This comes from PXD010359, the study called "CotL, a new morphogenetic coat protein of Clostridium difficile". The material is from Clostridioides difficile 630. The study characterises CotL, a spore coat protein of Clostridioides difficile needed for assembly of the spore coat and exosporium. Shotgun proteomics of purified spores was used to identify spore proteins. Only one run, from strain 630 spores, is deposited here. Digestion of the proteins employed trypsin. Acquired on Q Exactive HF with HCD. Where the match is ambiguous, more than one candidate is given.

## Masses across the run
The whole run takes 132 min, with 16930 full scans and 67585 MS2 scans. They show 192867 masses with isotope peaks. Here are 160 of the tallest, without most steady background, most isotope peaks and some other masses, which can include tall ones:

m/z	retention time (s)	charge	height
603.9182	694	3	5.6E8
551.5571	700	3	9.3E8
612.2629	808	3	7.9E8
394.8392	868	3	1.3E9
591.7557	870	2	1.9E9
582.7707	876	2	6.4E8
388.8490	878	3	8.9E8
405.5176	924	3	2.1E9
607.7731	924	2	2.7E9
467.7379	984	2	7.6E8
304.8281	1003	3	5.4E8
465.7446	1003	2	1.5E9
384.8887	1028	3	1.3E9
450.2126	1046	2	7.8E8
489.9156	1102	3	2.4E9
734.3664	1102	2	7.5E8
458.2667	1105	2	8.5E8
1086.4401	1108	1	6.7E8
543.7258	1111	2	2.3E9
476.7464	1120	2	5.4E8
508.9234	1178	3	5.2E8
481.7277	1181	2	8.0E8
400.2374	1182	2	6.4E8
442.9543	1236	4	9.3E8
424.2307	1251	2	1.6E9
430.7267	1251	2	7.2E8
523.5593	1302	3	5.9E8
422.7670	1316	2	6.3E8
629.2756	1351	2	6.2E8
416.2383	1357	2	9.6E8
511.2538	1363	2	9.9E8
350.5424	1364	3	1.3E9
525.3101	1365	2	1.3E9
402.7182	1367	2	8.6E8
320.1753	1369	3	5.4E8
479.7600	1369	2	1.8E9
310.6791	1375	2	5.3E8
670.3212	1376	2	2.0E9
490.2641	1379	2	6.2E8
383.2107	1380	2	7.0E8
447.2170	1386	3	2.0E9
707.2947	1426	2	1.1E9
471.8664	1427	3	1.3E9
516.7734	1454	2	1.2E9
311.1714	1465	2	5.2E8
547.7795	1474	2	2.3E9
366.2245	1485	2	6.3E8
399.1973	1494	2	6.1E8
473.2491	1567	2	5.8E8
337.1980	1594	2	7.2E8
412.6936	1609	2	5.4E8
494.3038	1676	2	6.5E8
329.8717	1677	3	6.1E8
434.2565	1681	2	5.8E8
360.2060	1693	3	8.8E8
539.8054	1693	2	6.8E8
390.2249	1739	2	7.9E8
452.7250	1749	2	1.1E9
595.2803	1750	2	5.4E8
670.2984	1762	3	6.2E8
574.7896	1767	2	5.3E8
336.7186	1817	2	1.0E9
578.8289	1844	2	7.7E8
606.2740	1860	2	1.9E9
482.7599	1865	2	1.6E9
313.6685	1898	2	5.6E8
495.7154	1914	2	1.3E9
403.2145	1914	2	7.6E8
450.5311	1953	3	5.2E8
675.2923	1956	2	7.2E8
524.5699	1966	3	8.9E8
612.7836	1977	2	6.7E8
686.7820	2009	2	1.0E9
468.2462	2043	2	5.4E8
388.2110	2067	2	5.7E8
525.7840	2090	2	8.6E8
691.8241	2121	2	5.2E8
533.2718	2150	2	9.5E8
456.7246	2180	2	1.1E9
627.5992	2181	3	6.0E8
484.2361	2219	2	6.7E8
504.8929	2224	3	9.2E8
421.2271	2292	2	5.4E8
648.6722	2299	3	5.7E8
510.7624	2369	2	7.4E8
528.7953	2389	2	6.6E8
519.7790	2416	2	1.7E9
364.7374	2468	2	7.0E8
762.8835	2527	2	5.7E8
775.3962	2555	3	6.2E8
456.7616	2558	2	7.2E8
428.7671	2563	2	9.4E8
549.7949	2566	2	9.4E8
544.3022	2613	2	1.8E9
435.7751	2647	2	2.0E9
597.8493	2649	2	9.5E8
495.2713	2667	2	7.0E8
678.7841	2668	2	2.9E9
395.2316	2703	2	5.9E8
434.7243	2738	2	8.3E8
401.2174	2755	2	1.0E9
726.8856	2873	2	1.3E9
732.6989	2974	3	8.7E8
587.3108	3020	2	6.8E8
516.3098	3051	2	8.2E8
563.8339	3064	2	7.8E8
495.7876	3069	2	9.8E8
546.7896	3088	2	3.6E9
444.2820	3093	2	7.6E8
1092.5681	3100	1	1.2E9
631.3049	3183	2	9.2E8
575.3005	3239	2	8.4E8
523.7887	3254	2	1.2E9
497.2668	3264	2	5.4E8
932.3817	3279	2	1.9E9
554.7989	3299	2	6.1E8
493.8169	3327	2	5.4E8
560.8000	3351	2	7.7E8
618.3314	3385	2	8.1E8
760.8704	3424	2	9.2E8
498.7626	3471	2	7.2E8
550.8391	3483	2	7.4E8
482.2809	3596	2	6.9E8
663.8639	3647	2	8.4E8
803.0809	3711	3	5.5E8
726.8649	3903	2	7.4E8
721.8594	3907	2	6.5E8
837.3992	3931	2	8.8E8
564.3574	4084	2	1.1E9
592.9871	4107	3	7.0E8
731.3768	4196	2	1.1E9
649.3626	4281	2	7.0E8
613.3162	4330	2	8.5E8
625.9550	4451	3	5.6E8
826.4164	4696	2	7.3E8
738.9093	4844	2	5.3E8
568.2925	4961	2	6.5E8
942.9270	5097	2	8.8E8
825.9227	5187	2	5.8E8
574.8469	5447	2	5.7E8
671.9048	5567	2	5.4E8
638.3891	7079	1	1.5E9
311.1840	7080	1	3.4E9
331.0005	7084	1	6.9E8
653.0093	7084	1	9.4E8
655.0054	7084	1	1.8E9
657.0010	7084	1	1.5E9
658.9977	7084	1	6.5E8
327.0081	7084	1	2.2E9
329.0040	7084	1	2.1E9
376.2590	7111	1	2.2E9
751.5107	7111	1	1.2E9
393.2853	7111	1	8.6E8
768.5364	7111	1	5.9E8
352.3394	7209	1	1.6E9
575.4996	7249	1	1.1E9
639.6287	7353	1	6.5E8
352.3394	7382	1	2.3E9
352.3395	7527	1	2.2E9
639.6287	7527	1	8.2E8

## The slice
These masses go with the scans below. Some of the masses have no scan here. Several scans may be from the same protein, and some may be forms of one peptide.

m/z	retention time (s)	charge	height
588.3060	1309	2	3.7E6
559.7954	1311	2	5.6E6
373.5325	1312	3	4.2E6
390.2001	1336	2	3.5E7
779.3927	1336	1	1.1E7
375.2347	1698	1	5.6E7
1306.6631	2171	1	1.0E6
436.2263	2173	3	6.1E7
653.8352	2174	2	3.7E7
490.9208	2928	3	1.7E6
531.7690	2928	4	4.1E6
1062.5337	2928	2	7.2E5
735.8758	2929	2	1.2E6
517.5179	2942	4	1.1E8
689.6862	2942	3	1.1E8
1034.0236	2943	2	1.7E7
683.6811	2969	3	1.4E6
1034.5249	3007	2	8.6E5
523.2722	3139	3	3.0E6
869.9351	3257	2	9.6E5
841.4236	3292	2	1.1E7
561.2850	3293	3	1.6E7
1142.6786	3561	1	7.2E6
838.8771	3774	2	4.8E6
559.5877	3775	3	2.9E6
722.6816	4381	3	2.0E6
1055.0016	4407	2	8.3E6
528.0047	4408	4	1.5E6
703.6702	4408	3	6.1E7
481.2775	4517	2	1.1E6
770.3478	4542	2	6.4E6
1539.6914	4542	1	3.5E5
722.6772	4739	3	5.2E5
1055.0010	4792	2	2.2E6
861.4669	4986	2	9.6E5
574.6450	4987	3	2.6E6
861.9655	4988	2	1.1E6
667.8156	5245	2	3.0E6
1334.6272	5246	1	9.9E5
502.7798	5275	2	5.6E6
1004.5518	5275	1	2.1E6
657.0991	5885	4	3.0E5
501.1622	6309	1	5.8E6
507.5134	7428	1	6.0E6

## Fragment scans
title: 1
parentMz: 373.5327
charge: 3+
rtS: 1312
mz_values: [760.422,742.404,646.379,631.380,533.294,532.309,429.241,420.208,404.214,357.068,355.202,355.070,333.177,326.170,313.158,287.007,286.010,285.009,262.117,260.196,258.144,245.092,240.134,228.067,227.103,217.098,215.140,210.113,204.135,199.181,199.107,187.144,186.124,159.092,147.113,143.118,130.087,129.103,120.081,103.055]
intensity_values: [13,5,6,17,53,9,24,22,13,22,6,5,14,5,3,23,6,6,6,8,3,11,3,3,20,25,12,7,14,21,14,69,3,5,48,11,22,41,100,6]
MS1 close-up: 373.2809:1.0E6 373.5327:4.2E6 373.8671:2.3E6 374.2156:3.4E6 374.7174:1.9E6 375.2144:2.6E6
Annotation:
120.081	immonium F
129.103	y1-H2O
130.087	y1-NH3
147.113	y1
186.124	y2-H2O
199.107	internal PE-CO
204.135	y2
227.103	internal PE
245.092	b2-NH3
258.144	y5-NH3++
262.117	b2
326.170	internal PEV
333.177	y3
404.214	y4
429.241	y8++
532.309	y5
631.380	y6
742.404	y7-H2O
760.422	y7
ID: FNPEVKAEGK
Probability: 99%
Other contenders: none found
Source protein: Pyruvate:ferredoxin oxidoreductase (pfo, Q183B6)

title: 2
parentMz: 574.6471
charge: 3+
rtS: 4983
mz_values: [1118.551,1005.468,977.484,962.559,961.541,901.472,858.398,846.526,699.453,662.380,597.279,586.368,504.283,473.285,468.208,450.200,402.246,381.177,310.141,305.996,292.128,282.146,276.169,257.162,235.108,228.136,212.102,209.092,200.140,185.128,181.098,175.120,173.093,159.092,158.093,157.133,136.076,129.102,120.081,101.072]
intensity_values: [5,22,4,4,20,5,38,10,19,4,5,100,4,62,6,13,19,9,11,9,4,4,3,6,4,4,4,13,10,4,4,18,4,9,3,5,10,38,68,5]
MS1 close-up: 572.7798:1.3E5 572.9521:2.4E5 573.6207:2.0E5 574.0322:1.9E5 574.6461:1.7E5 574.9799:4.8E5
Annotation:
101.072	immonium Q
120.081	immonium F
157.133	internal LA-CO
158.093	y1-NH3
173.093	internal TA
175.120	y1
185.128	internal LA
200.140	internal QV-CO
209.092	b2-H2O
228.136	internal QV
235.108	internal SF
257.162	y2-NH3
276.169	internal FK
310.141	b3-H2O
381.177	b4-H2O
402.246	y3
468.208	b5-H2O
473.285	y4
504.283	internal KDFI
586.368	y5
662.380	y11++
699.453	y6
846.526	y7
858.398	b8-H2O
961.541	y8
1005.468	b9-H2O
1118.551	b10-H2O
ID: EPTASFKDFILAQVR
Probability: 99%
Other contenders: none found
Source protein: Pyruvate:ferredoxin oxidoreductase (pfo, Q183B6)

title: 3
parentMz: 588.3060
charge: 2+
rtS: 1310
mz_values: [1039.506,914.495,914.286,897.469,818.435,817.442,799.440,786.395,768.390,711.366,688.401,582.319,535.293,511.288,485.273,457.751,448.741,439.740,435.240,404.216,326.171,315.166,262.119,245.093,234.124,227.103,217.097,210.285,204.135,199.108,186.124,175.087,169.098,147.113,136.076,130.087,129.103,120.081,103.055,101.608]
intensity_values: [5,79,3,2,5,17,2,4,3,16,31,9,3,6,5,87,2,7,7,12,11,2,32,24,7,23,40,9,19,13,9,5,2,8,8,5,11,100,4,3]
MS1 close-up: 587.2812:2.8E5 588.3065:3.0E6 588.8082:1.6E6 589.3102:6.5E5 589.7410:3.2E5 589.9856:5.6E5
Relative to scan 1, the neutral mass is about 57.02 Da heavier. Shared peaks include that scan's b2, y1, y2 and y4. Moved by the same mass, divided by the ion's charge: scan 1's y6 to 688.401, y7 to 817.442, y8++ to 457.751.
Annotation:
120.081	immonium F
129.103	y1-H2O
130.087	y1-NH3
147.113	y1
186.124	y2-H2O
199.108	internal PE-CO
204.135	y2
227.103	internal PE
234.124	a2
245.093	b2-NH3
262.119	b2
315.166	y3-H2O
326.171	internal PEV
404.216	y4
448.741	y8-H2O++
457.751	y8++
485.273	internal EVK[Carbamidomethyl]A
511.288	internal PEVK[Carbamidomethyl]
688.401	y6
711.366	internal PEVK[Carbamidomethyl]AE
817.442	y7
897.469	y8-NH3
914.495	y8
ID: FNPEVK[Carbamidomethyl]AEGK
Probability: 70%
Other contenders: none found
Source protein: Pyruvate:ferredoxin oxidoreductase (pfo, Q183B6), if the peptide is right

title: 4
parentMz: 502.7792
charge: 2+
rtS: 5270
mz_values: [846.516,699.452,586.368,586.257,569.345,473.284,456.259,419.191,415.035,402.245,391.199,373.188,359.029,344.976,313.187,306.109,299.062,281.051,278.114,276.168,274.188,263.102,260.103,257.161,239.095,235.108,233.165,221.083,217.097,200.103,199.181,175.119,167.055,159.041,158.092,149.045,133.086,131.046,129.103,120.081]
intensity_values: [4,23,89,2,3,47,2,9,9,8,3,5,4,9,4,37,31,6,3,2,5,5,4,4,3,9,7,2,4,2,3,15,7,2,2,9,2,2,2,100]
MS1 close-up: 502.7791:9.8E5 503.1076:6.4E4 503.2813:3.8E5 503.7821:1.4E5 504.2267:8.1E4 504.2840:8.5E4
Compared with scan 2, this peptide measures about 717.38 Da lighter. Recurring here: scan 2's y1, y3, y4, y5, y6 and y7.
Annotation:
120.081	immonium F
131.046	a1
158.092	y1-NH3
159.041	b1
175.119	y1
200.103	internal AQ
257.161	y2-NH3
274.188	y2
278.114	a2
306.109	b2
313.187	internal LAQ
391.199	a3
402.245	y3
419.191	b3
456.259	y4-NH3
473.284	y4
569.345	y5-NH3
586.368	y5
699.452	y6
846.516	y7
ID: [Carbamyl]-DFILAQVR
Probability: 90%
Other contenders: none found
Source protein: Pyruvate:ferredoxin oxidoreductase (pfo, Q183B6)

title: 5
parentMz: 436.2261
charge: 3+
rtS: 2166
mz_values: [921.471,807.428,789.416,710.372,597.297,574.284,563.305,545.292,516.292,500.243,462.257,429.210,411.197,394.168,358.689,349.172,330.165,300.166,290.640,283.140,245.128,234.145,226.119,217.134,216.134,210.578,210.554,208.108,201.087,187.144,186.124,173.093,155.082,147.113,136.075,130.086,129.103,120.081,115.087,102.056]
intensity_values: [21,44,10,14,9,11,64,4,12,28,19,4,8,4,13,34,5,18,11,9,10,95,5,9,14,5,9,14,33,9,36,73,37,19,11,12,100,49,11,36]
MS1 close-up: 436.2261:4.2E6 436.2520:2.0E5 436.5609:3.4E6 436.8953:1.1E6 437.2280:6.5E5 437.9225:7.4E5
Annotation:
102.056	immonium E
120.081	immonium F
129.103	y1-H2O
130.086	y1-NH3
147.113	y1
173.093	a2
186.124	internal GK
201.087	b2
216.134	y2-H2O
217.134	internal PF-CO
234.145	y2
245.128	internal PF
290.640	b6-NH3++
300.166	internal GKN
330.165	internal TLD
349.172	y3
429.210	internal EGKN
462.257	y4
500.243	b5
545.292	y5-H2O
563.305	y5
574.284	internal PFTLD
597.297	b6
710.372	y6
789.416	y7-H2O
807.428	y7
921.471	y8
ID: AEGKNPFTLDSK
Probability: 99%
Other contenders: none found
Source protein: Pyruvate:ferredoxin oxidoreductase (pfo, Q183B6)

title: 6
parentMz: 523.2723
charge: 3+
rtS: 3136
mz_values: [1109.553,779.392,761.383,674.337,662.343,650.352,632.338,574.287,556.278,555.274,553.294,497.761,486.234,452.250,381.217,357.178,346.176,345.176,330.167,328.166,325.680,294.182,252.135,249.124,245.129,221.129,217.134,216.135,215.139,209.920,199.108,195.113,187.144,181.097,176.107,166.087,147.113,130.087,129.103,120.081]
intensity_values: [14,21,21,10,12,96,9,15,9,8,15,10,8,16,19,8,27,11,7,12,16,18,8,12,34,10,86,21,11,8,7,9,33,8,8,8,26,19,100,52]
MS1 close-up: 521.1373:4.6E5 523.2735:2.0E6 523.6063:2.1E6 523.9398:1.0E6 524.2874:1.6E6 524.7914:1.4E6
Annotation:
120.081	immonium F
129.103	y1-H2O
130.087	y1-NH3
147.113	y1
181.097	internal PT-H2O
187.144	internal TL-CO
199.108	internal PT
215.139	internal TL
216.135	internal SK
217.134	a2
221.129	internal FT-CO
245.129	b2
249.124	internal FT
294.182	y2
325.680	y6++
328.166	b3-H2O
330.167	internal TLD
345.176	internal SKE
346.176	b3
357.178	internal PTAS
381.217	y3
452.250	y4
497.761	y9++
553.294	y5
555.274	y10++
556.278	b5-H2O
574.287	b5
632.338	y6-H2O
650.352	y6
662.343	y12++
761.383	y7-H2O
779.392	y7
1109.553	y10
ID: PFTLDSKEPTASFK
Probability: 99%
Other contenders: none found
Source protein: Pyruvate:ferredoxin oxidoreductase (pfo, Q183B6)

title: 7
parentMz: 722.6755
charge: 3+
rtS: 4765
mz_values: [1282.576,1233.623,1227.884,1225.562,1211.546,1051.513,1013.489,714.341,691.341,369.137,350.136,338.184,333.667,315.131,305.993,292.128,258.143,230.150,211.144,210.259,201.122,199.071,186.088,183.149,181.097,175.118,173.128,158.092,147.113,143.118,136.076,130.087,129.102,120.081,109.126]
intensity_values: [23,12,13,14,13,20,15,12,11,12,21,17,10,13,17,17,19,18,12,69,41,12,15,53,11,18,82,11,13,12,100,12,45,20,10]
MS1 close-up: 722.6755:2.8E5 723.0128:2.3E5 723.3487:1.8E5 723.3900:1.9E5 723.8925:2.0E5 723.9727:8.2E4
Annotation:
136.076	immonium Y
158.092	y1-NH3
173.128	a2
175.118	y1
186.088	internal AN
201.122	b2
315.131	internal ANE
338.184	y2
691.341	y10++
714.341	b7
1051.513	y7
1211.546	y8
1282.576	y9
ID: TVANEAQAVAC[Carbamidomethyl]GYWH[Carbamidomethyl]LYR
Probability: 35%
Other contenders: none found
Source protein: Pyruvate:ferredoxin oxidoreductase (pfo, Q183B6), if the peptide is right

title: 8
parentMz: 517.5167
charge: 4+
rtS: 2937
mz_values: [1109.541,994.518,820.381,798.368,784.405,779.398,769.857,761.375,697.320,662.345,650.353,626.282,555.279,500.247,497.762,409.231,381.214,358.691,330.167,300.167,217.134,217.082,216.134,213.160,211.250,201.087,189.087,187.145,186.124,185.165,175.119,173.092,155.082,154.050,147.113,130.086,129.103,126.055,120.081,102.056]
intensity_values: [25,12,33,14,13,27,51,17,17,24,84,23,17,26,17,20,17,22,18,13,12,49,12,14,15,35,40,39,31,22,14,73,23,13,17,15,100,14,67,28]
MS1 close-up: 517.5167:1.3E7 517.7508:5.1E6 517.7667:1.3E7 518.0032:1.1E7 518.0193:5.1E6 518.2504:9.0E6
Compared with scan 6, this peptide measures about 499.24 Da heavier. Shared peaks include that scan's y1, y3, y6, y7, y9++, y10, y10++ and y12++.
Annotation:
102.056	immonium E
120.081	immonium F
129.103	y1-H2O
130.086	y1-NH3
147.113	y1
173.092	a2
186.124	internal GK
201.087	b2
216.134	internal SK
300.167	internal GKN
381.214	y3
497.762	y9++
500.247	b5
555.279	y10++
650.353	y6
662.345	y12++
779.398	y7
784.405	y14++
994.518	y9
1109.541	y10
ID: AEGKNPFTLDSKEPTASFK
Probability: 99%
Other contenders: none found
Source protein: Pyruvate:ferredoxin oxidoreductase (pfo, Q183B6)
Likely interfering peptide: SELVTPRPPSFC[Carbamidomethyl]AGC[Carbamidomethyl]PHR (4+, m/z 517.75): y1 175.119, b2 217.082, b3 330.167, y3 409.231, y5 626.282, y6 697.320

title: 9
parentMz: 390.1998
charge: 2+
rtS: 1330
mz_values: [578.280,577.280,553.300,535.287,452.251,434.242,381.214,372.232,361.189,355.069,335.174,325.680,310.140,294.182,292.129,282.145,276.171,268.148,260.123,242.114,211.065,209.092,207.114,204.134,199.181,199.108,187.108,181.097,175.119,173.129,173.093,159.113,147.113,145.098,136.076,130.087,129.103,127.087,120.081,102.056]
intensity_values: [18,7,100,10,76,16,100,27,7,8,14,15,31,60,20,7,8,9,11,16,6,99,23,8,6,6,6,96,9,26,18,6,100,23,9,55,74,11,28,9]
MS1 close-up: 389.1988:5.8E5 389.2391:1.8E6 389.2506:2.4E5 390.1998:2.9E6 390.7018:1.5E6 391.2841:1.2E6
Compared with scan 6, the neutral mass is about 788.41 Da lighter. The peaks in common include that scan's y1, y2, y3, y4, y5 and y6++.
Annotation:
102.056	a1
120.081	immonium F
129.103	y1-H2O
130.087	y1-NH3
145.098	internal TA-CO
147.113	y1
173.093	internal TA
199.108	a2
209.092	b2-H2O
242.114	internal TAS-H2O
260.123	internal TAS
268.148	y5-H2O++
276.171	y2-H2O
294.182	y2
310.140	b3-H2O
325.680	y6++
381.214	y3
434.242	y4-H2O
452.251	y4
535.287	y5-H2O
553.300	y5
ID: EPTASFK
Probability: 99%
Other contenders: none found
Source protein: Pyruvate:ferredoxin oxidoreductase (pfo, Q183B6)

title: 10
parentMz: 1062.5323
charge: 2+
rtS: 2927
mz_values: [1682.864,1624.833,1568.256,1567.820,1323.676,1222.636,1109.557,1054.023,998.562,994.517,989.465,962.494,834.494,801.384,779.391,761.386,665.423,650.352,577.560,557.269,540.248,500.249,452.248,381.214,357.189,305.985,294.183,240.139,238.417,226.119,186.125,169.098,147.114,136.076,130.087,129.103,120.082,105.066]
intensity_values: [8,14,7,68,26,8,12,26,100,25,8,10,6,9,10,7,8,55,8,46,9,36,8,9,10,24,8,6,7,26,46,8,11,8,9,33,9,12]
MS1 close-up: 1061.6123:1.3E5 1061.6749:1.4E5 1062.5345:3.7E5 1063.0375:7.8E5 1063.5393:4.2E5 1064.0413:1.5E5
Annotation: -
ID: none found

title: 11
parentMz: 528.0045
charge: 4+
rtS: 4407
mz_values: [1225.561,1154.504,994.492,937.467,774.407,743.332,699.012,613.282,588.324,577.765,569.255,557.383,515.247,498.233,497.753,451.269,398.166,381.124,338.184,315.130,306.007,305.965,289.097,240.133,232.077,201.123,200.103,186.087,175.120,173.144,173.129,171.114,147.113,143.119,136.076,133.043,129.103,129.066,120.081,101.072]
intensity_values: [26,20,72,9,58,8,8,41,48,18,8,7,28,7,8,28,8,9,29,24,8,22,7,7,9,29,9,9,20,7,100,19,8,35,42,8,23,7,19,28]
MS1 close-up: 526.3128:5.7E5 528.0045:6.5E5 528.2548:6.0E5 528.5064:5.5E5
Annotation:
101.072	immonium Q
133.043	immonium C(cam)
136.076	immonium Y
143.119	internal VA-CO
171.114	internal VA
173.129	a2
175.120	y1
186.087	internal AN
200.103	internal AQ
201.123	b2
232.077	internal AC[Carbamidomethyl]
289.097	internal AC[Carbamidomethyl]G
315.130	internal ANE
338.184	y2
381.124	internal C[Carbamidomethyl]GY
451.269	y3
497.753	y7++
515.247	b5
569.255	b6-NH3
577.765	y8++
588.324	y4
613.282	y9++
774.407	y5
937.467	y6
994.492	y7
1154.504	y8
1225.561	y9
ID: TVANEAQAVAC[Carbamidomethyl]GYWHLYR
Probability: 99%
Other contenders: none found
Source protein: Pyruvate:ferredoxin oxidoreductase (pfo, Q183B6)

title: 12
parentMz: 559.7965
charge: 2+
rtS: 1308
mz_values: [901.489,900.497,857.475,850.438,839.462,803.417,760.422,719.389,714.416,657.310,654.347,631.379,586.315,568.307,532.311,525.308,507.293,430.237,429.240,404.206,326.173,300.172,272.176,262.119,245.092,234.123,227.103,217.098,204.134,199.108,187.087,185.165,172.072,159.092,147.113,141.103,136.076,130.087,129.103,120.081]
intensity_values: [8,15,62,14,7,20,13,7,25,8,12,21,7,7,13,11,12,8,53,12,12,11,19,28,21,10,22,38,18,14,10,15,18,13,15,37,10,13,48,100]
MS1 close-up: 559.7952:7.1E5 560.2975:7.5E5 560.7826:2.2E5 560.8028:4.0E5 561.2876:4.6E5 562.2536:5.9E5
Same neutral mass as scan 1, in a different charge state and at about the same time. The peaks in common include scan 1's b2, y1, y2, y5, y6, y7 and y8++.
Annotation:
120.081	immonium F
129.103	y1-H2O
130.087	y1-NH3
147.113	y1
199.108	internal PE-CO
204.134	y2
227.103	internal PE
234.123	a2
245.092	b2-NH3
262.119	b2
326.173	internal PEV
429.240	y8++
525.308	internal PEVKA
532.311	y5
631.379	y6
654.347	internal PEVKAE
760.422	y7
839.462	y8-H2O
857.475	y8
ID: FNPEVKAEGK
Probability: 99%
Other contenders: none found
Source protein: Pyruvate:ferredoxin oxidoreductase (pfo, Q183B6)

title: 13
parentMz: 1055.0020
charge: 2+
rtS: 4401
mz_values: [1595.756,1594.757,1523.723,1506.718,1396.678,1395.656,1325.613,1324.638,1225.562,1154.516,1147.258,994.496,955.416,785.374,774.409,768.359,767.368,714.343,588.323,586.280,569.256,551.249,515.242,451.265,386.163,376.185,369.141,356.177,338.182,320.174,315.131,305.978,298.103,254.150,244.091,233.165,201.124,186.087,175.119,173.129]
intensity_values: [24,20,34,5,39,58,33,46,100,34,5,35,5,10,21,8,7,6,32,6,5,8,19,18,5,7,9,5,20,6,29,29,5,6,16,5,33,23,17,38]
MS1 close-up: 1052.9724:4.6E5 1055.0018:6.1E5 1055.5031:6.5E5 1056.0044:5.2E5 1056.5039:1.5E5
The same neutral mass as scan 11, in a different charge state and at about the same time. Shared peaks include scan 11's y1, y2, y3, y4, y5, y7, y8 and y9.
Annotation:
173.129	a2
175.119	y1
186.087	internal AN
201.124	b2
244.091	internal NE
254.150	b3-H2O
315.131	internal ANE
320.174	y2-H2O
338.182	y2
386.163	internal ANEA
451.265	y3
515.242	b5
569.256	b6-NH3
586.280	b6
588.323	y4
714.343	b7
767.368	b8-H2O
768.359	b8-NH3
774.409	y5
785.374	b8
994.496	y7
1154.516	y8
1225.562	y9
1324.638	y10
1395.656	y11
1506.718	y12-NH3
1523.723	y12
1594.757	y13
1595.756	y13 M+1
ID: TVANEAQAVAC[Carbamidomethyl]GYWHLYR
Probability: 99%
Other contenders: none found
Source protein: Pyruvate:ferredoxin oxidoreductase (pfo, Q183B6)

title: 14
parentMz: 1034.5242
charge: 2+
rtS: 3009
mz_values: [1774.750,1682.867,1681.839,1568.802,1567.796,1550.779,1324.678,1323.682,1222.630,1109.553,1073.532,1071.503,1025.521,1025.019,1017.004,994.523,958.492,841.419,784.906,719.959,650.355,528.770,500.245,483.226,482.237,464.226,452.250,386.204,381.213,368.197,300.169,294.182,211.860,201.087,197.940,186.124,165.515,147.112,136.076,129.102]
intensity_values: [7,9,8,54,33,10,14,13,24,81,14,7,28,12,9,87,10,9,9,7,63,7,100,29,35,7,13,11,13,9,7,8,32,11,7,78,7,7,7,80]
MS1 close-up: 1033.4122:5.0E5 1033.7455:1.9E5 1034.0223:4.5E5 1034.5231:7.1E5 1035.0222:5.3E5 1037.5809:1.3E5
Annotation:
129.102	y1-H2O
147.112	y1
186.124	internal GK
201.087	b2
294.182	y2
300.169	internal GKN
368.197	b4-H2O
381.213	y3
386.204	b4
452.250	y4
482.237	b5-H2O
483.226	b5-NH3
500.245	b5
650.355	y6
841.419	y15++
958.492	b9
994.523	y9
1025.019	precursor-H2O++
1025.521	precursor-NH3++
1073.532	b10
1109.553	y10
1222.630	y11
1323.682	y12
1324.678	y12 M+1
1550.779	y14-NH3
1567.796	y14
1568.802	y14 M+1
1681.839	y15
ID: AEGKNPFTLDSKEPTASFK with an M+1 precursor
Probability: 99%
Other contenders: none found
Source protein: Pyruvate:ferredoxin oxidoreductase (pfo, Q183B6)

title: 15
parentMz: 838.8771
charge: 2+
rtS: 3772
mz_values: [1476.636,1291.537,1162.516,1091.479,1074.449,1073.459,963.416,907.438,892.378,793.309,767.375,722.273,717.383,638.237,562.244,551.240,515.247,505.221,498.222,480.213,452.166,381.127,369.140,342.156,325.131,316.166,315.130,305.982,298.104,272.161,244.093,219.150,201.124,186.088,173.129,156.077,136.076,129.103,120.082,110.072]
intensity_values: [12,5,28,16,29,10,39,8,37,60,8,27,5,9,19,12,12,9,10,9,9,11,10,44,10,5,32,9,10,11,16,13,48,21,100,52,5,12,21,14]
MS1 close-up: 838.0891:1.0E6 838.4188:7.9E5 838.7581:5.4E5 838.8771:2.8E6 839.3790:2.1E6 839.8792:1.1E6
Against scan 11, the neutral mass is about 432.25 Da lighter. Shared peaks include scan 11's b2 and b5. Shifted by that mass: that scan's y4 to 156.077 (y1 here), y5 to 342.156 (y2 here), y6 to 505.221 (y3 here), y7 to 562.244 (y4 here), y9 to 793.309 (y6 here).
Annotation:
110.072	immonium H
136.076	immonium Y
156.077	y1
173.129	a2
186.088	internal AN
201.124	b2
244.093	internal NE
272.161	b3
315.130	internal ANE
342.156	y2
498.222	b5-NH3
505.221	y3
515.247	b5
562.244	y4
722.273	y5
767.375	b8-H2O
793.309	y6
892.378	y7
963.416	y8
1074.449	y9-NH3
1091.479	y9
1162.516	y10
1476.636	y13
ID: TVANEAQAVAC[Carbamidomethyl]GYWH
Probability: 99%
Other contenders: none found
Source protein: Pyruvate:ferredoxin oxidoreductase (pfo, Q183B6)

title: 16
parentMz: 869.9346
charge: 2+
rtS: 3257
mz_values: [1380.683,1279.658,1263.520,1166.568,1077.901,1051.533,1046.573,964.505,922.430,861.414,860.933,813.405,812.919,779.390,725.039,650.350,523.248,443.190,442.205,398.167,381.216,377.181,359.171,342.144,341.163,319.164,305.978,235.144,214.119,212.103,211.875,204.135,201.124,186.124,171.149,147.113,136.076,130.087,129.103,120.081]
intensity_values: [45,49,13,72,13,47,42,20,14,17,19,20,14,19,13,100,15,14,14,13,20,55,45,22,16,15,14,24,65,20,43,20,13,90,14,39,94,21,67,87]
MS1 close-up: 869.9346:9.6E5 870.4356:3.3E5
Against scan 6, this peptide measures about 171.06 Da heavier. Recurring here: that scan's y1, y3, y6 and y7.
Annotation:
120.081	immonium F
129.103	y1-H2O
130.087	y1-NH3
147.113	y1
212.103	b2
341.163	b3-H2O
342.144	b3-NH3
359.171	b3
381.216	y3
442.205	b4-H2O
443.190	b4-NH3
650.350	y6
779.390	y7
812.919	y14++
860.933	precursor-H2O++
861.414	precursor-NH3++
964.505	y8
1051.533	y9
1166.568	y10
1279.658	y11
1380.683	y12
ID: NPFTLDSK[Carbamidomethyl]EPTASFK
Probability: 75%
Other contenders: none found
Source protein: Pyruvate:ferredoxin oxidoreductase (pfo, Q183B6), if the peptide is right

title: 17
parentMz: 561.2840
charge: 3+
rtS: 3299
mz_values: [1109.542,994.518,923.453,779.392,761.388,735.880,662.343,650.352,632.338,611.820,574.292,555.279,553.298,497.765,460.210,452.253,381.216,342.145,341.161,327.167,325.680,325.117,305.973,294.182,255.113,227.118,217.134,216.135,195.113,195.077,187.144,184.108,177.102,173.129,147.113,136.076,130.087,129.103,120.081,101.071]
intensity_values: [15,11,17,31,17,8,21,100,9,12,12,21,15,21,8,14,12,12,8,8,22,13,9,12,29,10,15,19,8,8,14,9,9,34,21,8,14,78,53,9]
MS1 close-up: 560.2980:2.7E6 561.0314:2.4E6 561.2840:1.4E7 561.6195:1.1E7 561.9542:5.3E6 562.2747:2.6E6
Compared with scan 6, this peptide measures about 114.04 Da heavier. Shared peaks include scan 6's y5, y6, y6++, y7, y9++, y10, y10++ and y12++.
Annotation:
120.081	immonium F
129.103	y1-H2O
130.087	y1-NH3
147.113	y1
184.108	a2
195.077	b2-NH3
216.135	internal SK
294.182	y2
325.680	y6++
341.161	b3-H2O
342.145	b3-NH3
381.216	y3
452.253	y4
497.765	y9++
553.298	y5
555.279	y10++
574.292	internal PFTLD
611.820	y11++
632.338	y6-H2O
650.352	y6
662.343	y12++
735.880	y13++
761.388	y7-H2O
779.392	y7
994.518	y9
1109.542	y10
ID: NPFTLDSKEPTASFK
Probability: 99%
Other contenders: none found
Source protein: Pyruvate:ferredoxin oxidoreductase (pfo, Q183B6)

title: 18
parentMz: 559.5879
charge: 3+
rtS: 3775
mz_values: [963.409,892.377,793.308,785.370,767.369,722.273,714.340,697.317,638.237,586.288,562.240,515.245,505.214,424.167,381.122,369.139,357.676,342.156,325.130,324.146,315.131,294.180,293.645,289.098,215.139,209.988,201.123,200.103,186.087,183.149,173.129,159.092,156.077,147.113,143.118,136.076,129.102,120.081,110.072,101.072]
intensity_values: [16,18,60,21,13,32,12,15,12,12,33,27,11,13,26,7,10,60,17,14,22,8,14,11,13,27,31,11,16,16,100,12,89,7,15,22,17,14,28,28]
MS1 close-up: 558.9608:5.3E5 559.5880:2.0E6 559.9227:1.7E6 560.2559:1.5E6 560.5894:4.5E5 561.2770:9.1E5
The same neutral mass as scan 15, at another charge and at about the same time. Shared peaks include scan 15's y1, y2, y3, y4, y5, y6, y7 and y8.
Annotation:
101.072	immonium Q
110.072	immonium H
136.076	immonium Y
156.077	y1
159.092	immonium W
173.129	a2
186.087	internal AN
200.103	internal AQ
201.123	b2
289.098	internal AC[Carbamidomethyl]G
315.131	internal ANE
324.146	y2-H2O
342.156	y2
381.122	internal C[Carbamidomethyl]GY
505.214	y3
515.245	b5
562.240	y4
586.288	b6
697.317	b7-NH3
714.340	b7
722.273	y5
767.369	b8-H2O
785.370	b8
793.308	y6
892.377	y7
963.409	y8
ID: TVANEAQAVAC[Carbamidomethyl]GYWH
Probability: 99%
Other contenders: none found
Source protein: Pyruvate:ferredoxin oxidoreductase (pfo, Q183B6)

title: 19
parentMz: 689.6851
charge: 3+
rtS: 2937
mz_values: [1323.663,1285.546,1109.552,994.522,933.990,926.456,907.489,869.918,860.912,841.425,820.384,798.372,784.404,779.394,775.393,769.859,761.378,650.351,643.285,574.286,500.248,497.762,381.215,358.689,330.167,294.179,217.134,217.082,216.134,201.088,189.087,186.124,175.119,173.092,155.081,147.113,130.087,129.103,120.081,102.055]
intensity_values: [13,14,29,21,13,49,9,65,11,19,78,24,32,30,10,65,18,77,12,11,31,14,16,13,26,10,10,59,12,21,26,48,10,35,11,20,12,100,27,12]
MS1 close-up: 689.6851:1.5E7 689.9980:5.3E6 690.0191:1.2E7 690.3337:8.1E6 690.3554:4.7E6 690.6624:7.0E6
Same neutral mass as scan 8, in a different charge state and at about the same time. The peaks in common include that scan's y1, y3, y6, y7, y9, y9++, y10 and y14++.
Annotation:
102.055	immonium E
120.081	immonium F
129.103	y1-H2O
130.087	y1-NH3
147.113	y1
173.092	a2
186.124	internal GK
201.088	b2
216.134	internal SK
294.179	y2
330.167	internal TLD
381.215	y3
497.762	y9++
500.248	b5
574.286	internal PFTLD
650.351	y6
761.378	y7-H2O
775.393	y14-H2O++
779.394	y7
784.404	y14++
841.425	y15++
907.489	y8
933.990	y17++
994.522	y9
1109.552	y10
ID: AEGKNPFTLDSKEPTASFK
Probability: 99%
Other contenders: none found
Source protein: Pyruvate:ferredoxin oxidoreductase (pfo, Q183B6)

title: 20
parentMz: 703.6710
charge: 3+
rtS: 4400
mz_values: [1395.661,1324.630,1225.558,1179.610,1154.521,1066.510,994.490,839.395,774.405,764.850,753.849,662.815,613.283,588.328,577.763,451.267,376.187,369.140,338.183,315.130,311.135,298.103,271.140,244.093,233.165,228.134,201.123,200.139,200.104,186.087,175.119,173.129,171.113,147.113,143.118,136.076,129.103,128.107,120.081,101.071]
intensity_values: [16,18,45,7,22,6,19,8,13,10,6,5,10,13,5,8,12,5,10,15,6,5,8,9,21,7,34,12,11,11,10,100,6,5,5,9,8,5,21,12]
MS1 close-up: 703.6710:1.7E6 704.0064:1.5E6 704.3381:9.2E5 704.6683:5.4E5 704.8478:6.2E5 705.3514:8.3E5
The same neutral mass as scan 13, in a different charge state and at about the same time. Recurring here: scan 13's y3, y4, y5, y7, y8, y9, y10 and y11.
Annotation:
101.071	immonium Q
136.076	immonium Y
143.118	internal VA-CO
171.113	internal VA
173.129	a2
175.119	y1
186.087	internal AN
200.104	internal AQ
201.123	b2
244.093	internal NE
271.140	internal AQA
315.130	internal ANE
338.183	y2
451.267	y3
577.763	y8++
588.328	y4
613.283	y9++
662.815	y10++
753.849	y12-NH3++
774.405	y5
994.490	y7
1154.521	y8
1225.558	y9
1324.630	y10
1395.661	y11
ID: TVANEAQAVAC[Carbamidomethyl]GYWHLYR
Probability: 99%
Other contenders: none found
Source protein: Pyruvate:ferredoxin oxidoreductase (pfo, Q183B6)

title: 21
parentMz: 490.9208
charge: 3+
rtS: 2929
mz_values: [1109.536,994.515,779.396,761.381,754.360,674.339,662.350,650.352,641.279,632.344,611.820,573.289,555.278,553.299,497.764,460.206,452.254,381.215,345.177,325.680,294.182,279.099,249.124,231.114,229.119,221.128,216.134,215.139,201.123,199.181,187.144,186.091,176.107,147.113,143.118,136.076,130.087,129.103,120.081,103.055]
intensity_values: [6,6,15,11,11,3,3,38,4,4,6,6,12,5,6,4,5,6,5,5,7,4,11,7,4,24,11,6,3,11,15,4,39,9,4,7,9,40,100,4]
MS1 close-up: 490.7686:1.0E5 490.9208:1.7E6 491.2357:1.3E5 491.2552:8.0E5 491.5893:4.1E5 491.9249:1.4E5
Compared with scan 6, the neutral mass is about 97.05 Da lighter. The peaks in common include that scan's y4, y5, y6, y6++, y7, y9++, y10++ and y12++. Moved by the same mass: that scan's b3 to 249.124 (b2 here).
Annotation:
120.081	immonium F
129.103	y1-H2O
130.087	y1-NH3
147.113	y1
187.144	internal TL-CO
201.123	internal LD-CO
215.139	internal TL
216.134	internal SK
221.128	a2
229.119	internal LD
231.114	b2-H2O
249.124	b2
294.182	y2
325.680	y6++
345.177	internal SKE
381.215	y3
452.254	y4
460.206	internal DSKE
497.764	y9++
553.299	y5
555.278	y10++
611.820	y11++
632.344	y6-H2O
650.352	y6
662.350	y12++
761.381	y7-H2O
779.396	y7
994.515	y9
ID: FTLDSKEPTASFK
Probability: 99%
Other contenders: none found
Source protein: Pyruvate:ferredoxin oxidoreductase (pfo, Q183B6)

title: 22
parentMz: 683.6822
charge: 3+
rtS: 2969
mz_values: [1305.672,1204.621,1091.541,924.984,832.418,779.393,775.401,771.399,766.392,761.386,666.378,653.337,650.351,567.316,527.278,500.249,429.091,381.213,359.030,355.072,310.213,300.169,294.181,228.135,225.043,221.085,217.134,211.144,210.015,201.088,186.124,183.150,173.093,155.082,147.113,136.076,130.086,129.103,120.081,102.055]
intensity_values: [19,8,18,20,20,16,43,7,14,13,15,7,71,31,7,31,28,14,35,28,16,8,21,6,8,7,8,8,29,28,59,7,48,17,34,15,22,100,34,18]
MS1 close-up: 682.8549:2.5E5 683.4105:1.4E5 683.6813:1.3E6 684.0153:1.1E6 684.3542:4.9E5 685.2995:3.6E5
Relative to scan 19, the neutral mass is about 18.01 Da lighter. Shared peaks include that scan's b2, b5, y1, y2, y3, y6 and y7. Moved by the same mass, divided by the ion's charge: that scan's y10 to 1091.541, y14++ to 775.401, y15++ to 832.418, y17++ to 924.984.
Annotation:
102.055	immonium E
120.081	immonium F
129.103	y1-H2O
130.086	y1-NH3
147.113	y1
173.093	a2
186.124	internal GK
201.088	b2
294.181	y2
300.169	internal GKN
381.213	y3
500.249	b5
650.351	y6
653.337	y12++
761.386	y7-H2O
766.392	y14-H2O++
775.401	y14++
779.393	y7
832.418	y15++
924.984	y17++
1091.541	y10
1204.621	y11
1305.672	y12
ID: AEGKNPFTLD[Dehydrated]SKEPTASFK
Probability: 70%
Other contenders: AEGKNPFTLDS[Dehydrated]KEPTASFK (15%)
Source protein: Pyruvate:ferredoxin oxidoreductase (pfo, Q183B6)

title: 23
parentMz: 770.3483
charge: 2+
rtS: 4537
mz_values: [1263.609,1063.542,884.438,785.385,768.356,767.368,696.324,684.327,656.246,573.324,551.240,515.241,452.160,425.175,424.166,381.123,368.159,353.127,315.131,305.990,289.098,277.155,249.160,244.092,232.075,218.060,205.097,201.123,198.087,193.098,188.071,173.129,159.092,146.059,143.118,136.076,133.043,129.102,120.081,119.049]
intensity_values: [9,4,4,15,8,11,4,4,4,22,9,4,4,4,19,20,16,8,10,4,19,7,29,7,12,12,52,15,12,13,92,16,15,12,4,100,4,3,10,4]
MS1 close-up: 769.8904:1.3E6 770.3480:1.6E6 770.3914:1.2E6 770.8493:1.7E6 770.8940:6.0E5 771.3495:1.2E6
Against scan 15, this peptide measures about 137.06 Da lighter. The peaks in common include that scan's b2 and b5. Shifted by that mass: scan 15's y2 to 205.097 (y1 here), y3 to 368.159 (y2 here), y6 to 656.246 (y5 here).
Annotation:
133.043	immonium C(cam)
136.076	immonium Y
159.092	immonium W
173.129	a2
201.123	b2
205.097	y1
218.060	internal C[Carbamidomethyl]G
232.075	internal AC[Carbamidomethyl]
244.092	internal NE
315.131	internal ANE
368.159	y2
381.123	internal C[Carbamidomethyl]GY
425.175	y3
452.160	internal AC[Carbamidomethyl]GY
515.241	b5
656.246	y5
696.324	b7-H2O
767.368	b8-H2O
768.356	b8-NH3
785.385	b8
884.438	b9
ID: TVANEAQAVAC[Carbamidomethyl]GYW
Probability: 99%
Other contenders: none found
Source protein: Pyruvate:ferredoxin oxidoreductase (pfo, Q183B6)

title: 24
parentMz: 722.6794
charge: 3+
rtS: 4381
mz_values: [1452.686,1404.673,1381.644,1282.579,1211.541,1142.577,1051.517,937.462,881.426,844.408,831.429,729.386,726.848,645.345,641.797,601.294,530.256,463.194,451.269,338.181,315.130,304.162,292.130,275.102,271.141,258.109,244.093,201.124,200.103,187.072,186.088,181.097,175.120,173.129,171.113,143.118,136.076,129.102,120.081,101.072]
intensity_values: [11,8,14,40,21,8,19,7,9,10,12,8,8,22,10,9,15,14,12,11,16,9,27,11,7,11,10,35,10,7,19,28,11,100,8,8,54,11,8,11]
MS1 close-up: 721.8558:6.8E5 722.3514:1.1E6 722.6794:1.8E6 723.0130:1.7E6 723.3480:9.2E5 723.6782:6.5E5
Relative to scan 20, this peptide measures about 57.03 Da heavier. The peaks in common include scan 20's b2, y1, y2 and y3. Moved by the same mass: that scan's y4 to 645.345, y5 to 831.429, y7 to 1051.517, y8 to 1211.541, y9 to 1282.579.
Annotation:
101.072	immonium Q
136.076	immonium Y
143.118	internal VA-CO
171.113	internal VA
173.129	a2
175.120	y1
186.088	internal AN
200.103	internal AQ
201.124	b2
244.093	internal NE
271.141	internal AQA
315.130	internal ANE
338.181	y2
451.269	y3
641.797	y9++
645.345	y4
726.848	y11++
831.429	y5
937.462	b10-H2O
1051.517	y7
1211.541	y8
1282.579	y9
1381.644	y10
1452.686	y11
ID: TVANEAQAVAC[Carbamidomethyl]GYWH[Carbamidomethyl]LYR
Probability: 90%
Other contenders: none found
Source protein: Pyruvate:ferredoxin oxidoreductase (pfo, Q183B6)

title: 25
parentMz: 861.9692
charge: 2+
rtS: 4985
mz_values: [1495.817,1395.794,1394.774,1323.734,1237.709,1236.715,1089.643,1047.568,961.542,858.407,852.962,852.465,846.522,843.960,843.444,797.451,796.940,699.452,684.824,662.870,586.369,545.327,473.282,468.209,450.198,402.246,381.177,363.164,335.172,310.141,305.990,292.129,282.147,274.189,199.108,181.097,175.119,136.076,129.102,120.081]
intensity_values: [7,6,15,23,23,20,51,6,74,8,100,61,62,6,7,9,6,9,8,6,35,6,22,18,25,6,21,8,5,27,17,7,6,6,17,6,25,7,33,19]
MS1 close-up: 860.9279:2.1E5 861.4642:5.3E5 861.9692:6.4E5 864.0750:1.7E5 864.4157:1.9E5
Annotation:
120.081	immonium F
175.119	y1
199.108	a2
274.189	y2
310.141	b3-H2O
381.177	b4-H2O
402.246	y3
468.209	b5-H2O
473.282	y4
545.327	y9++
586.369	y5
699.452	y6
796.940	y14++
846.522	y7
852.465	precursor-H2O++
852.962	precursor-NH3++
858.407	b8-H2O
961.542	y8
1089.643	y9
1236.715	y10
1237.709	y10 M+1
1323.734	y11
1394.774	y12
1495.817	y13
ID: EPTASFKDFILAQVR with an M+1 precursor
Probability: 99%
Other contenders: none found
Source protein: Pyruvate:ferredoxin oxidoreductase (pfo, Q183B6)

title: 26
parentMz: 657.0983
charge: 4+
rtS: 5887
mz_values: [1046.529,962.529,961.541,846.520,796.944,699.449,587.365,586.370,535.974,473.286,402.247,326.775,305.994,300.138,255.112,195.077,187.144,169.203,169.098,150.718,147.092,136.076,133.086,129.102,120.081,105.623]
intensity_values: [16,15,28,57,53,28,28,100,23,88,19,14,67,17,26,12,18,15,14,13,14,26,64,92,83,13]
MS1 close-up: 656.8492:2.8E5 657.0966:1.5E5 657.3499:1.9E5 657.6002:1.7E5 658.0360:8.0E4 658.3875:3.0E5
Annotation:
120.081	immonium F
195.077	b2-NH3
402.247	y3
473.286	y4
586.370	y5
699.449	y6
796.944	y14++
846.520	y7
961.541	y8
ID: NPFTLDSKEPTASFKDFILAQVR with an M+1 precursor
Probability: 90%
Other contenders: none found
Source protein: Pyruvate:ferredoxin oxidoreductase (pfo, Q183B6)

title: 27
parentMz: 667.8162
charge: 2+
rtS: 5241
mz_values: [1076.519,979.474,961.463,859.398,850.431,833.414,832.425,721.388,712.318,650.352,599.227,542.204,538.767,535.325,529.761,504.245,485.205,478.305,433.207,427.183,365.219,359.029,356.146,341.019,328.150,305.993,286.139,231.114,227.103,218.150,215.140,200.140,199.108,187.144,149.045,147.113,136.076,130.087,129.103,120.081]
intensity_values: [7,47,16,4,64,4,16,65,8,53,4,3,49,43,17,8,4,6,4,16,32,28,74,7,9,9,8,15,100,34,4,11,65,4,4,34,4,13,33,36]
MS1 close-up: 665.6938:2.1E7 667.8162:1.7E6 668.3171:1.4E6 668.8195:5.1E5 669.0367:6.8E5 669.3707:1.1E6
Annotation:
120.081	immonium F
129.103	y1-H2O
130.087	y1-NH3
147.113	y1
199.108	internal PE-CO
200.140	y2-H2O
218.150	y2
227.103	internal PE
231.114	a2
286.139	internal DGL
356.146	internal PEE
365.219	y3
427.183	internal PEEA
433.207	internal DGLF
478.305	y4
485.205	b4
529.761	y10-H2O++
535.325	y5
538.767	y10++
599.227	internal PEEADG
650.352	y6
721.388	y7
832.425	y8-H2O
850.431	y8
961.463	y9-H2O
979.474	y9
1076.519	y10
ID: [Gln->pyro-Glu]-QFPEEADGLFAK
Probability: 99%
Other contenders: none found
Source protein: Pyruvate:ferredoxin oxidoreductase (pfo, Q183B6)

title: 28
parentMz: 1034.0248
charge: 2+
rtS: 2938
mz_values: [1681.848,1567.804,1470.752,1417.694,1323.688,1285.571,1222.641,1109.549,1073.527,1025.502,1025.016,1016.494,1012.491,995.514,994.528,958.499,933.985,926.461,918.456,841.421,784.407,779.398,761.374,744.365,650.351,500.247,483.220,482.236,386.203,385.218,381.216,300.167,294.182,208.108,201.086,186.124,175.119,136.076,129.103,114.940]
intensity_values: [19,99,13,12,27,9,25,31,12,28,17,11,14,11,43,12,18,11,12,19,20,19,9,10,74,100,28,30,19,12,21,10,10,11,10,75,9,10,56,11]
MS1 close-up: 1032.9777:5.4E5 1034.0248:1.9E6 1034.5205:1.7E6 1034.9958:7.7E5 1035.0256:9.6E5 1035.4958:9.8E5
The same neutral mass as scan 19, in a different charge state and at about the same time. Shared peaks include that scan's y3, y6, y7, y9, y10, y14++, y15++ and y17++.
Annotation:
129.103	y1-H2O
186.124	internal GK
201.086	b2
294.182	y2
300.167	internal GKN
381.216	y3
386.203	b4
482.236	b5-H2O
483.220	b5-NH3
500.247	b5
650.351	y6
744.365	b7
761.374	y7-H2O
779.398	y7
784.407	y14++
841.421	y15++
933.985	y17++
958.499	b9
994.528	y9
1025.016	precursor-H2O++
1025.502	precursor-NH3++
1073.527	b10
1109.549	y10
1222.641	y11
1323.688	y12
1417.694	b13
1470.752	y13
1567.804	y14
1681.848	y15
ID: AEGKNPFTLDSKEPTASFK
Probability: 99%
Other contenders: none found
Source protein: Pyruvate:ferredoxin oxidoreductase (pfo, Q183B6)

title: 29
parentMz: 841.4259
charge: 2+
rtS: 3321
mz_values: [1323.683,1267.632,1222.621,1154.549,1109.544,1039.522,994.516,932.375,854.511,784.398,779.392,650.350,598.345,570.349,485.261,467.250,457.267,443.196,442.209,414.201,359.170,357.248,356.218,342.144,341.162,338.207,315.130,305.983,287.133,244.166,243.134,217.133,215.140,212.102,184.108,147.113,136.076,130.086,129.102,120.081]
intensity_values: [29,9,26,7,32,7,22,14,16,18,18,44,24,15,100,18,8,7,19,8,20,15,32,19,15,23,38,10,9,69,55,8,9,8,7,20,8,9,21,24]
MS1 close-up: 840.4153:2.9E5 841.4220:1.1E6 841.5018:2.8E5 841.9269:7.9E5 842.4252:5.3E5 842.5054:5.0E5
The same neutral mass as scan 17, in a different charge state and at about the same time. Recurring here: scan 17's y1, y6, y7, y9 and y10.
Annotation:
120.081	immonium F
129.102	y1-H2O
130.086	y1-NH3
147.113	y1
184.108	a2
212.102	b2
341.162	b3-H2O
342.144	b3-NH3
359.170	b3
442.209	b4-H2O
443.196	b4-NH3
650.350	y6
779.392	y7
784.398	y14++
994.516	y9
1109.544	y10
1222.621	y11
1323.683	y12
ID: NPFTLDSKEPTASFK
Probability: 99%
Other contenders: none found
Source protein: Pyruvate:ferredoxin oxidoreductase (pfo, Q183B6)

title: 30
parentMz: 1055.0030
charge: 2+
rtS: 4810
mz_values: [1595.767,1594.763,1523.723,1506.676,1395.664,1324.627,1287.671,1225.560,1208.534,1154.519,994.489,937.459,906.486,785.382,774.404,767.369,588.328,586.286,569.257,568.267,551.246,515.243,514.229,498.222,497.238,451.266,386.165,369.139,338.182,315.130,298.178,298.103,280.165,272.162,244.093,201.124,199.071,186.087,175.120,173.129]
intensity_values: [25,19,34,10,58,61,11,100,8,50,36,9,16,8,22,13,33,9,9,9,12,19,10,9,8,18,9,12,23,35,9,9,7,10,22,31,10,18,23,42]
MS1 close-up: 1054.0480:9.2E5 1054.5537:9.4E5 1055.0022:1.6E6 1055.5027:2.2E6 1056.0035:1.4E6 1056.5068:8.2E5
Same neutral mass as scan 20, in a different charge state, but 7 min later. Recurring here: scan 20's y3, y4, y5, y7, y8, y9, y10 and y11.
Annotation:
173.129	a2
175.120	y1
186.087	internal AN
201.124	b2
244.093	internal NE
272.162	b3
315.130	internal ANE
338.182	y2
386.165	internal ANEA
451.266	y3
497.238	b5-H2O
498.222	b5-NH3
515.243	b5
568.267	b6-H2O
569.257	b6-NH3
586.286	b6
588.328	y4
767.369	b8-H2O
774.404	y5
785.382	b8
937.459	y6
994.489	y7
1154.519	y8
1208.534	y9-NH3
1225.560	y9
1324.627	y10
1395.664	y11
1523.723	y12
1594.763	y13
1595.767	y13 M+1
ID: TVANEAQAVAC[Carbamidomethyl]GYWHLYR
Probability: 99%
Other contenders: none found
Source protein: Pyruvate:ferredoxin oxidoreductase (pfo, Q183B6)

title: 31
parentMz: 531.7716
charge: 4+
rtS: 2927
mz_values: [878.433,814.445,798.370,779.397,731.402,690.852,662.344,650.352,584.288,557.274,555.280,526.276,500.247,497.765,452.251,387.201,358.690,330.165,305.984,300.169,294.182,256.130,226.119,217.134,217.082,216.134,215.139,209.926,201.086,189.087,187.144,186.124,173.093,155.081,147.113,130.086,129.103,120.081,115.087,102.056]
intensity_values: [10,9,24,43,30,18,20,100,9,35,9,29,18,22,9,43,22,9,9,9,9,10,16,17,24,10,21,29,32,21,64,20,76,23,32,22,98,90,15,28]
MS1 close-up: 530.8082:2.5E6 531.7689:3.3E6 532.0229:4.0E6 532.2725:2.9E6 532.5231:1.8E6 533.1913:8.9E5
Annotation:
102.056	immonium E
120.081	immonium F
129.103	y1-H2O
130.086	y1-NH3
147.113	y1
173.093	a2
187.144	internal TL-CO
201.086	b2
215.139	internal TL
216.134	internal SK
294.182	y2
300.169	internal K[Carbamidomethyl]N
330.165	internal TLD
452.251	y4
497.765	y9++
555.280	y10++
557.274	b5
650.352	y6
662.344	y12++
779.397	y7
ID: AEGK[Carbamidomethyl]NPFTLDSKEPTASFK
Probability: 35%
Other contenders: [Carbamidomethyl]-AEGKNPFTLDSKEPTASFK (15%); AEGKNPFTLDSK[Carbamidomethyl]EPTASFK (10%)
Source protein: Pyruvate:ferredoxin oxidoreductase (pfo, Q183B6), if the peptide is right

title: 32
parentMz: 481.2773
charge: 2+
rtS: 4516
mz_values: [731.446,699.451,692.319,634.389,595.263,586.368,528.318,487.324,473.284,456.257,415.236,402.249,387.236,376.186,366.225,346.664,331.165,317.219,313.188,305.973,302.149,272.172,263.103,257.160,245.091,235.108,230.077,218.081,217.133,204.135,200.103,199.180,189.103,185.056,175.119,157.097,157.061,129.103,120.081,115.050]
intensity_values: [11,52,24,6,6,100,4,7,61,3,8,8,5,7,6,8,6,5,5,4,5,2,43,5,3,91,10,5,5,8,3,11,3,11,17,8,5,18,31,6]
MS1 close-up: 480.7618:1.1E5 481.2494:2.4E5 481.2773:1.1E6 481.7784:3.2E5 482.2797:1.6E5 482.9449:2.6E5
Compared with scan 4, the neutral mass is about 43.00 Da lighter. Recurring here: scan 4's y1, y3, y4, y5 and y6. Shifted by that mass: that scan's b2 to 263.103, b3 to 376.186.
Annotation:
120.081	immonium F
175.119	y1
200.103	internal AQ
235.108	a2
245.091	b2-H2O
257.160	y2-NH3
263.103	b2
313.188	internal LAQ
376.186	b3
402.249	y3
456.257	y4-NH3
473.284	y4
586.368	y5
699.451	y6
ID: DFILAQVR
Probability: 99%
Other contenders: none found
Source protein: Pyruvate:ferredoxin oxidoreductase (pfo, Q183B6)

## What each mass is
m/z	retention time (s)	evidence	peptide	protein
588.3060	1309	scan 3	FNPEVK[Carbamidomethyl]AEGK (uncertain)	pfo, if the peptide is right
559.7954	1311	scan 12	FNPEVKAEGK	pfo
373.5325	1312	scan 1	FNPEVKAEGK	pfo
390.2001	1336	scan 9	EPTASFK	pfo
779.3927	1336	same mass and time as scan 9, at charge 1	EPTASFK	pfo
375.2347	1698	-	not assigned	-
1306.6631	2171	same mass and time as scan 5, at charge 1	AEGKNPFTLDSK	pfo
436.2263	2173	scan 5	AEGKNPFTLDSK	pfo
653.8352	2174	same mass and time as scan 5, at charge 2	AEGKNPFTLDSK	pfo
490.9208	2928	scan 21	FTLDSKEPTASFK	pfo
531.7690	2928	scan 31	AEGK[Carbamidomethyl]NPFTLDSKEPTASFK (only a guess)	pfo, if the peptide is right
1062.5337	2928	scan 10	not assigned	-
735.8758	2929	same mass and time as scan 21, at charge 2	FTLDSKEPTASFK	pfo
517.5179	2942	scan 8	AEGKNPFTLDSKEPTASFK	pfo
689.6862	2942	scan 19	AEGKNPFTLDSKEPTASFK	pfo
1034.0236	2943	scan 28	AEGKNPFTLDSKEPTASFK	pfo
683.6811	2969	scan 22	AEGKNPFTLD[Dehydrated]SKEPTASFK (site uncertain)	pfo
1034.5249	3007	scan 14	AEGKNPFTLDSKEPTASFK with an M+1 precursor	pfo
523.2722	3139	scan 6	PFTLDSKEPTASFK	pfo
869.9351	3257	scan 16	NPFTLDSK[Carbamidomethyl]EPTASFK (uncertain)	pfo, if the peptide is right
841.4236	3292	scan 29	NPFTLDSKEPTASFK	pfo
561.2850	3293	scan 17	NPFTLDSKEPTASFK	pfo
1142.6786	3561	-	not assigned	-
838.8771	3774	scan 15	TVANEAQAVAC[Carbamidomethyl]GYWH	pfo
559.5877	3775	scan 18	TVANEAQAVAC[Carbamidomethyl]GYWH	pfo
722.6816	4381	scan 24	TVANEAQAVAC[Carbamidomethyl]GYWH[Carbamidomethyl]LYR	pfo
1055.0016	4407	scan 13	TVANEAQAVAC[Carbamidomethyl]GYWHLYR	pfo
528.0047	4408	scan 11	TVANEAQAVAC[Carbamidomethyl]GYWHLYR	pfo
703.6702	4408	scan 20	TVANEAQAVAC[Carbamidomethyl]GYWHLYR	pfo
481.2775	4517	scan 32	DFILAQVR	pfo
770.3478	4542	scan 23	TVANEAQAVAC[Carbamidomethyl]GYW	pfo
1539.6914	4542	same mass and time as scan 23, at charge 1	TVANEAQAVAC[Carbamidomethyl]GYW	pfo
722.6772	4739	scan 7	TVANEAQAVAC[Carbamidomethyl]GYWH[Carbamidomethyl]LYR (only a guess)	pfo, if the peptide is right
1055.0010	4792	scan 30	TVANEAQAVAC[Carbamidomethyl]GYWHLYR	pfo
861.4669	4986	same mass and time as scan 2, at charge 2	EPTASFKDFILAQVR	pfo
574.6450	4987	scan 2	EPTASFKDFILAQVR	pfo
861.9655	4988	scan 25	EPTASFKDFILAQVR with an M+1 precursor	pfo
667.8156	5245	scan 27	[Gln->pyro-Glu]-QFPEEADGLFAK	pfo
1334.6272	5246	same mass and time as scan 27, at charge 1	[Gln->pyro-Glu]-QFPEEADGLFAK	pfo
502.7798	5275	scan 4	[Carbamyl]-DFILAQVR	pfo
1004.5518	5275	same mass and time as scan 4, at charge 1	[Carbamyl]-DFILAQVR	pfo
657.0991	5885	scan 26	NPFTLDSKEPTASFKDFILAQVR with an M+1 precursor	pfo
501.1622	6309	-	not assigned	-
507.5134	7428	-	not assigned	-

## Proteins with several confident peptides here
- Scans 1, 2, 4, 5, 6, 8, 9, 11, 12, 13, 14, 15, 17, 18, 19, 20, 21, 22, 23, 24, 25, 26, 27, 28, 29, 30 and 32: 14 peptides of Pyruvate:ferredoxin oxidoreductase (pfo, Q183B6). These scans cover residues 1094-1144 and 1151-1162 of its 1179 residues. Scans 3, 7, 16 and 31 may belong here too.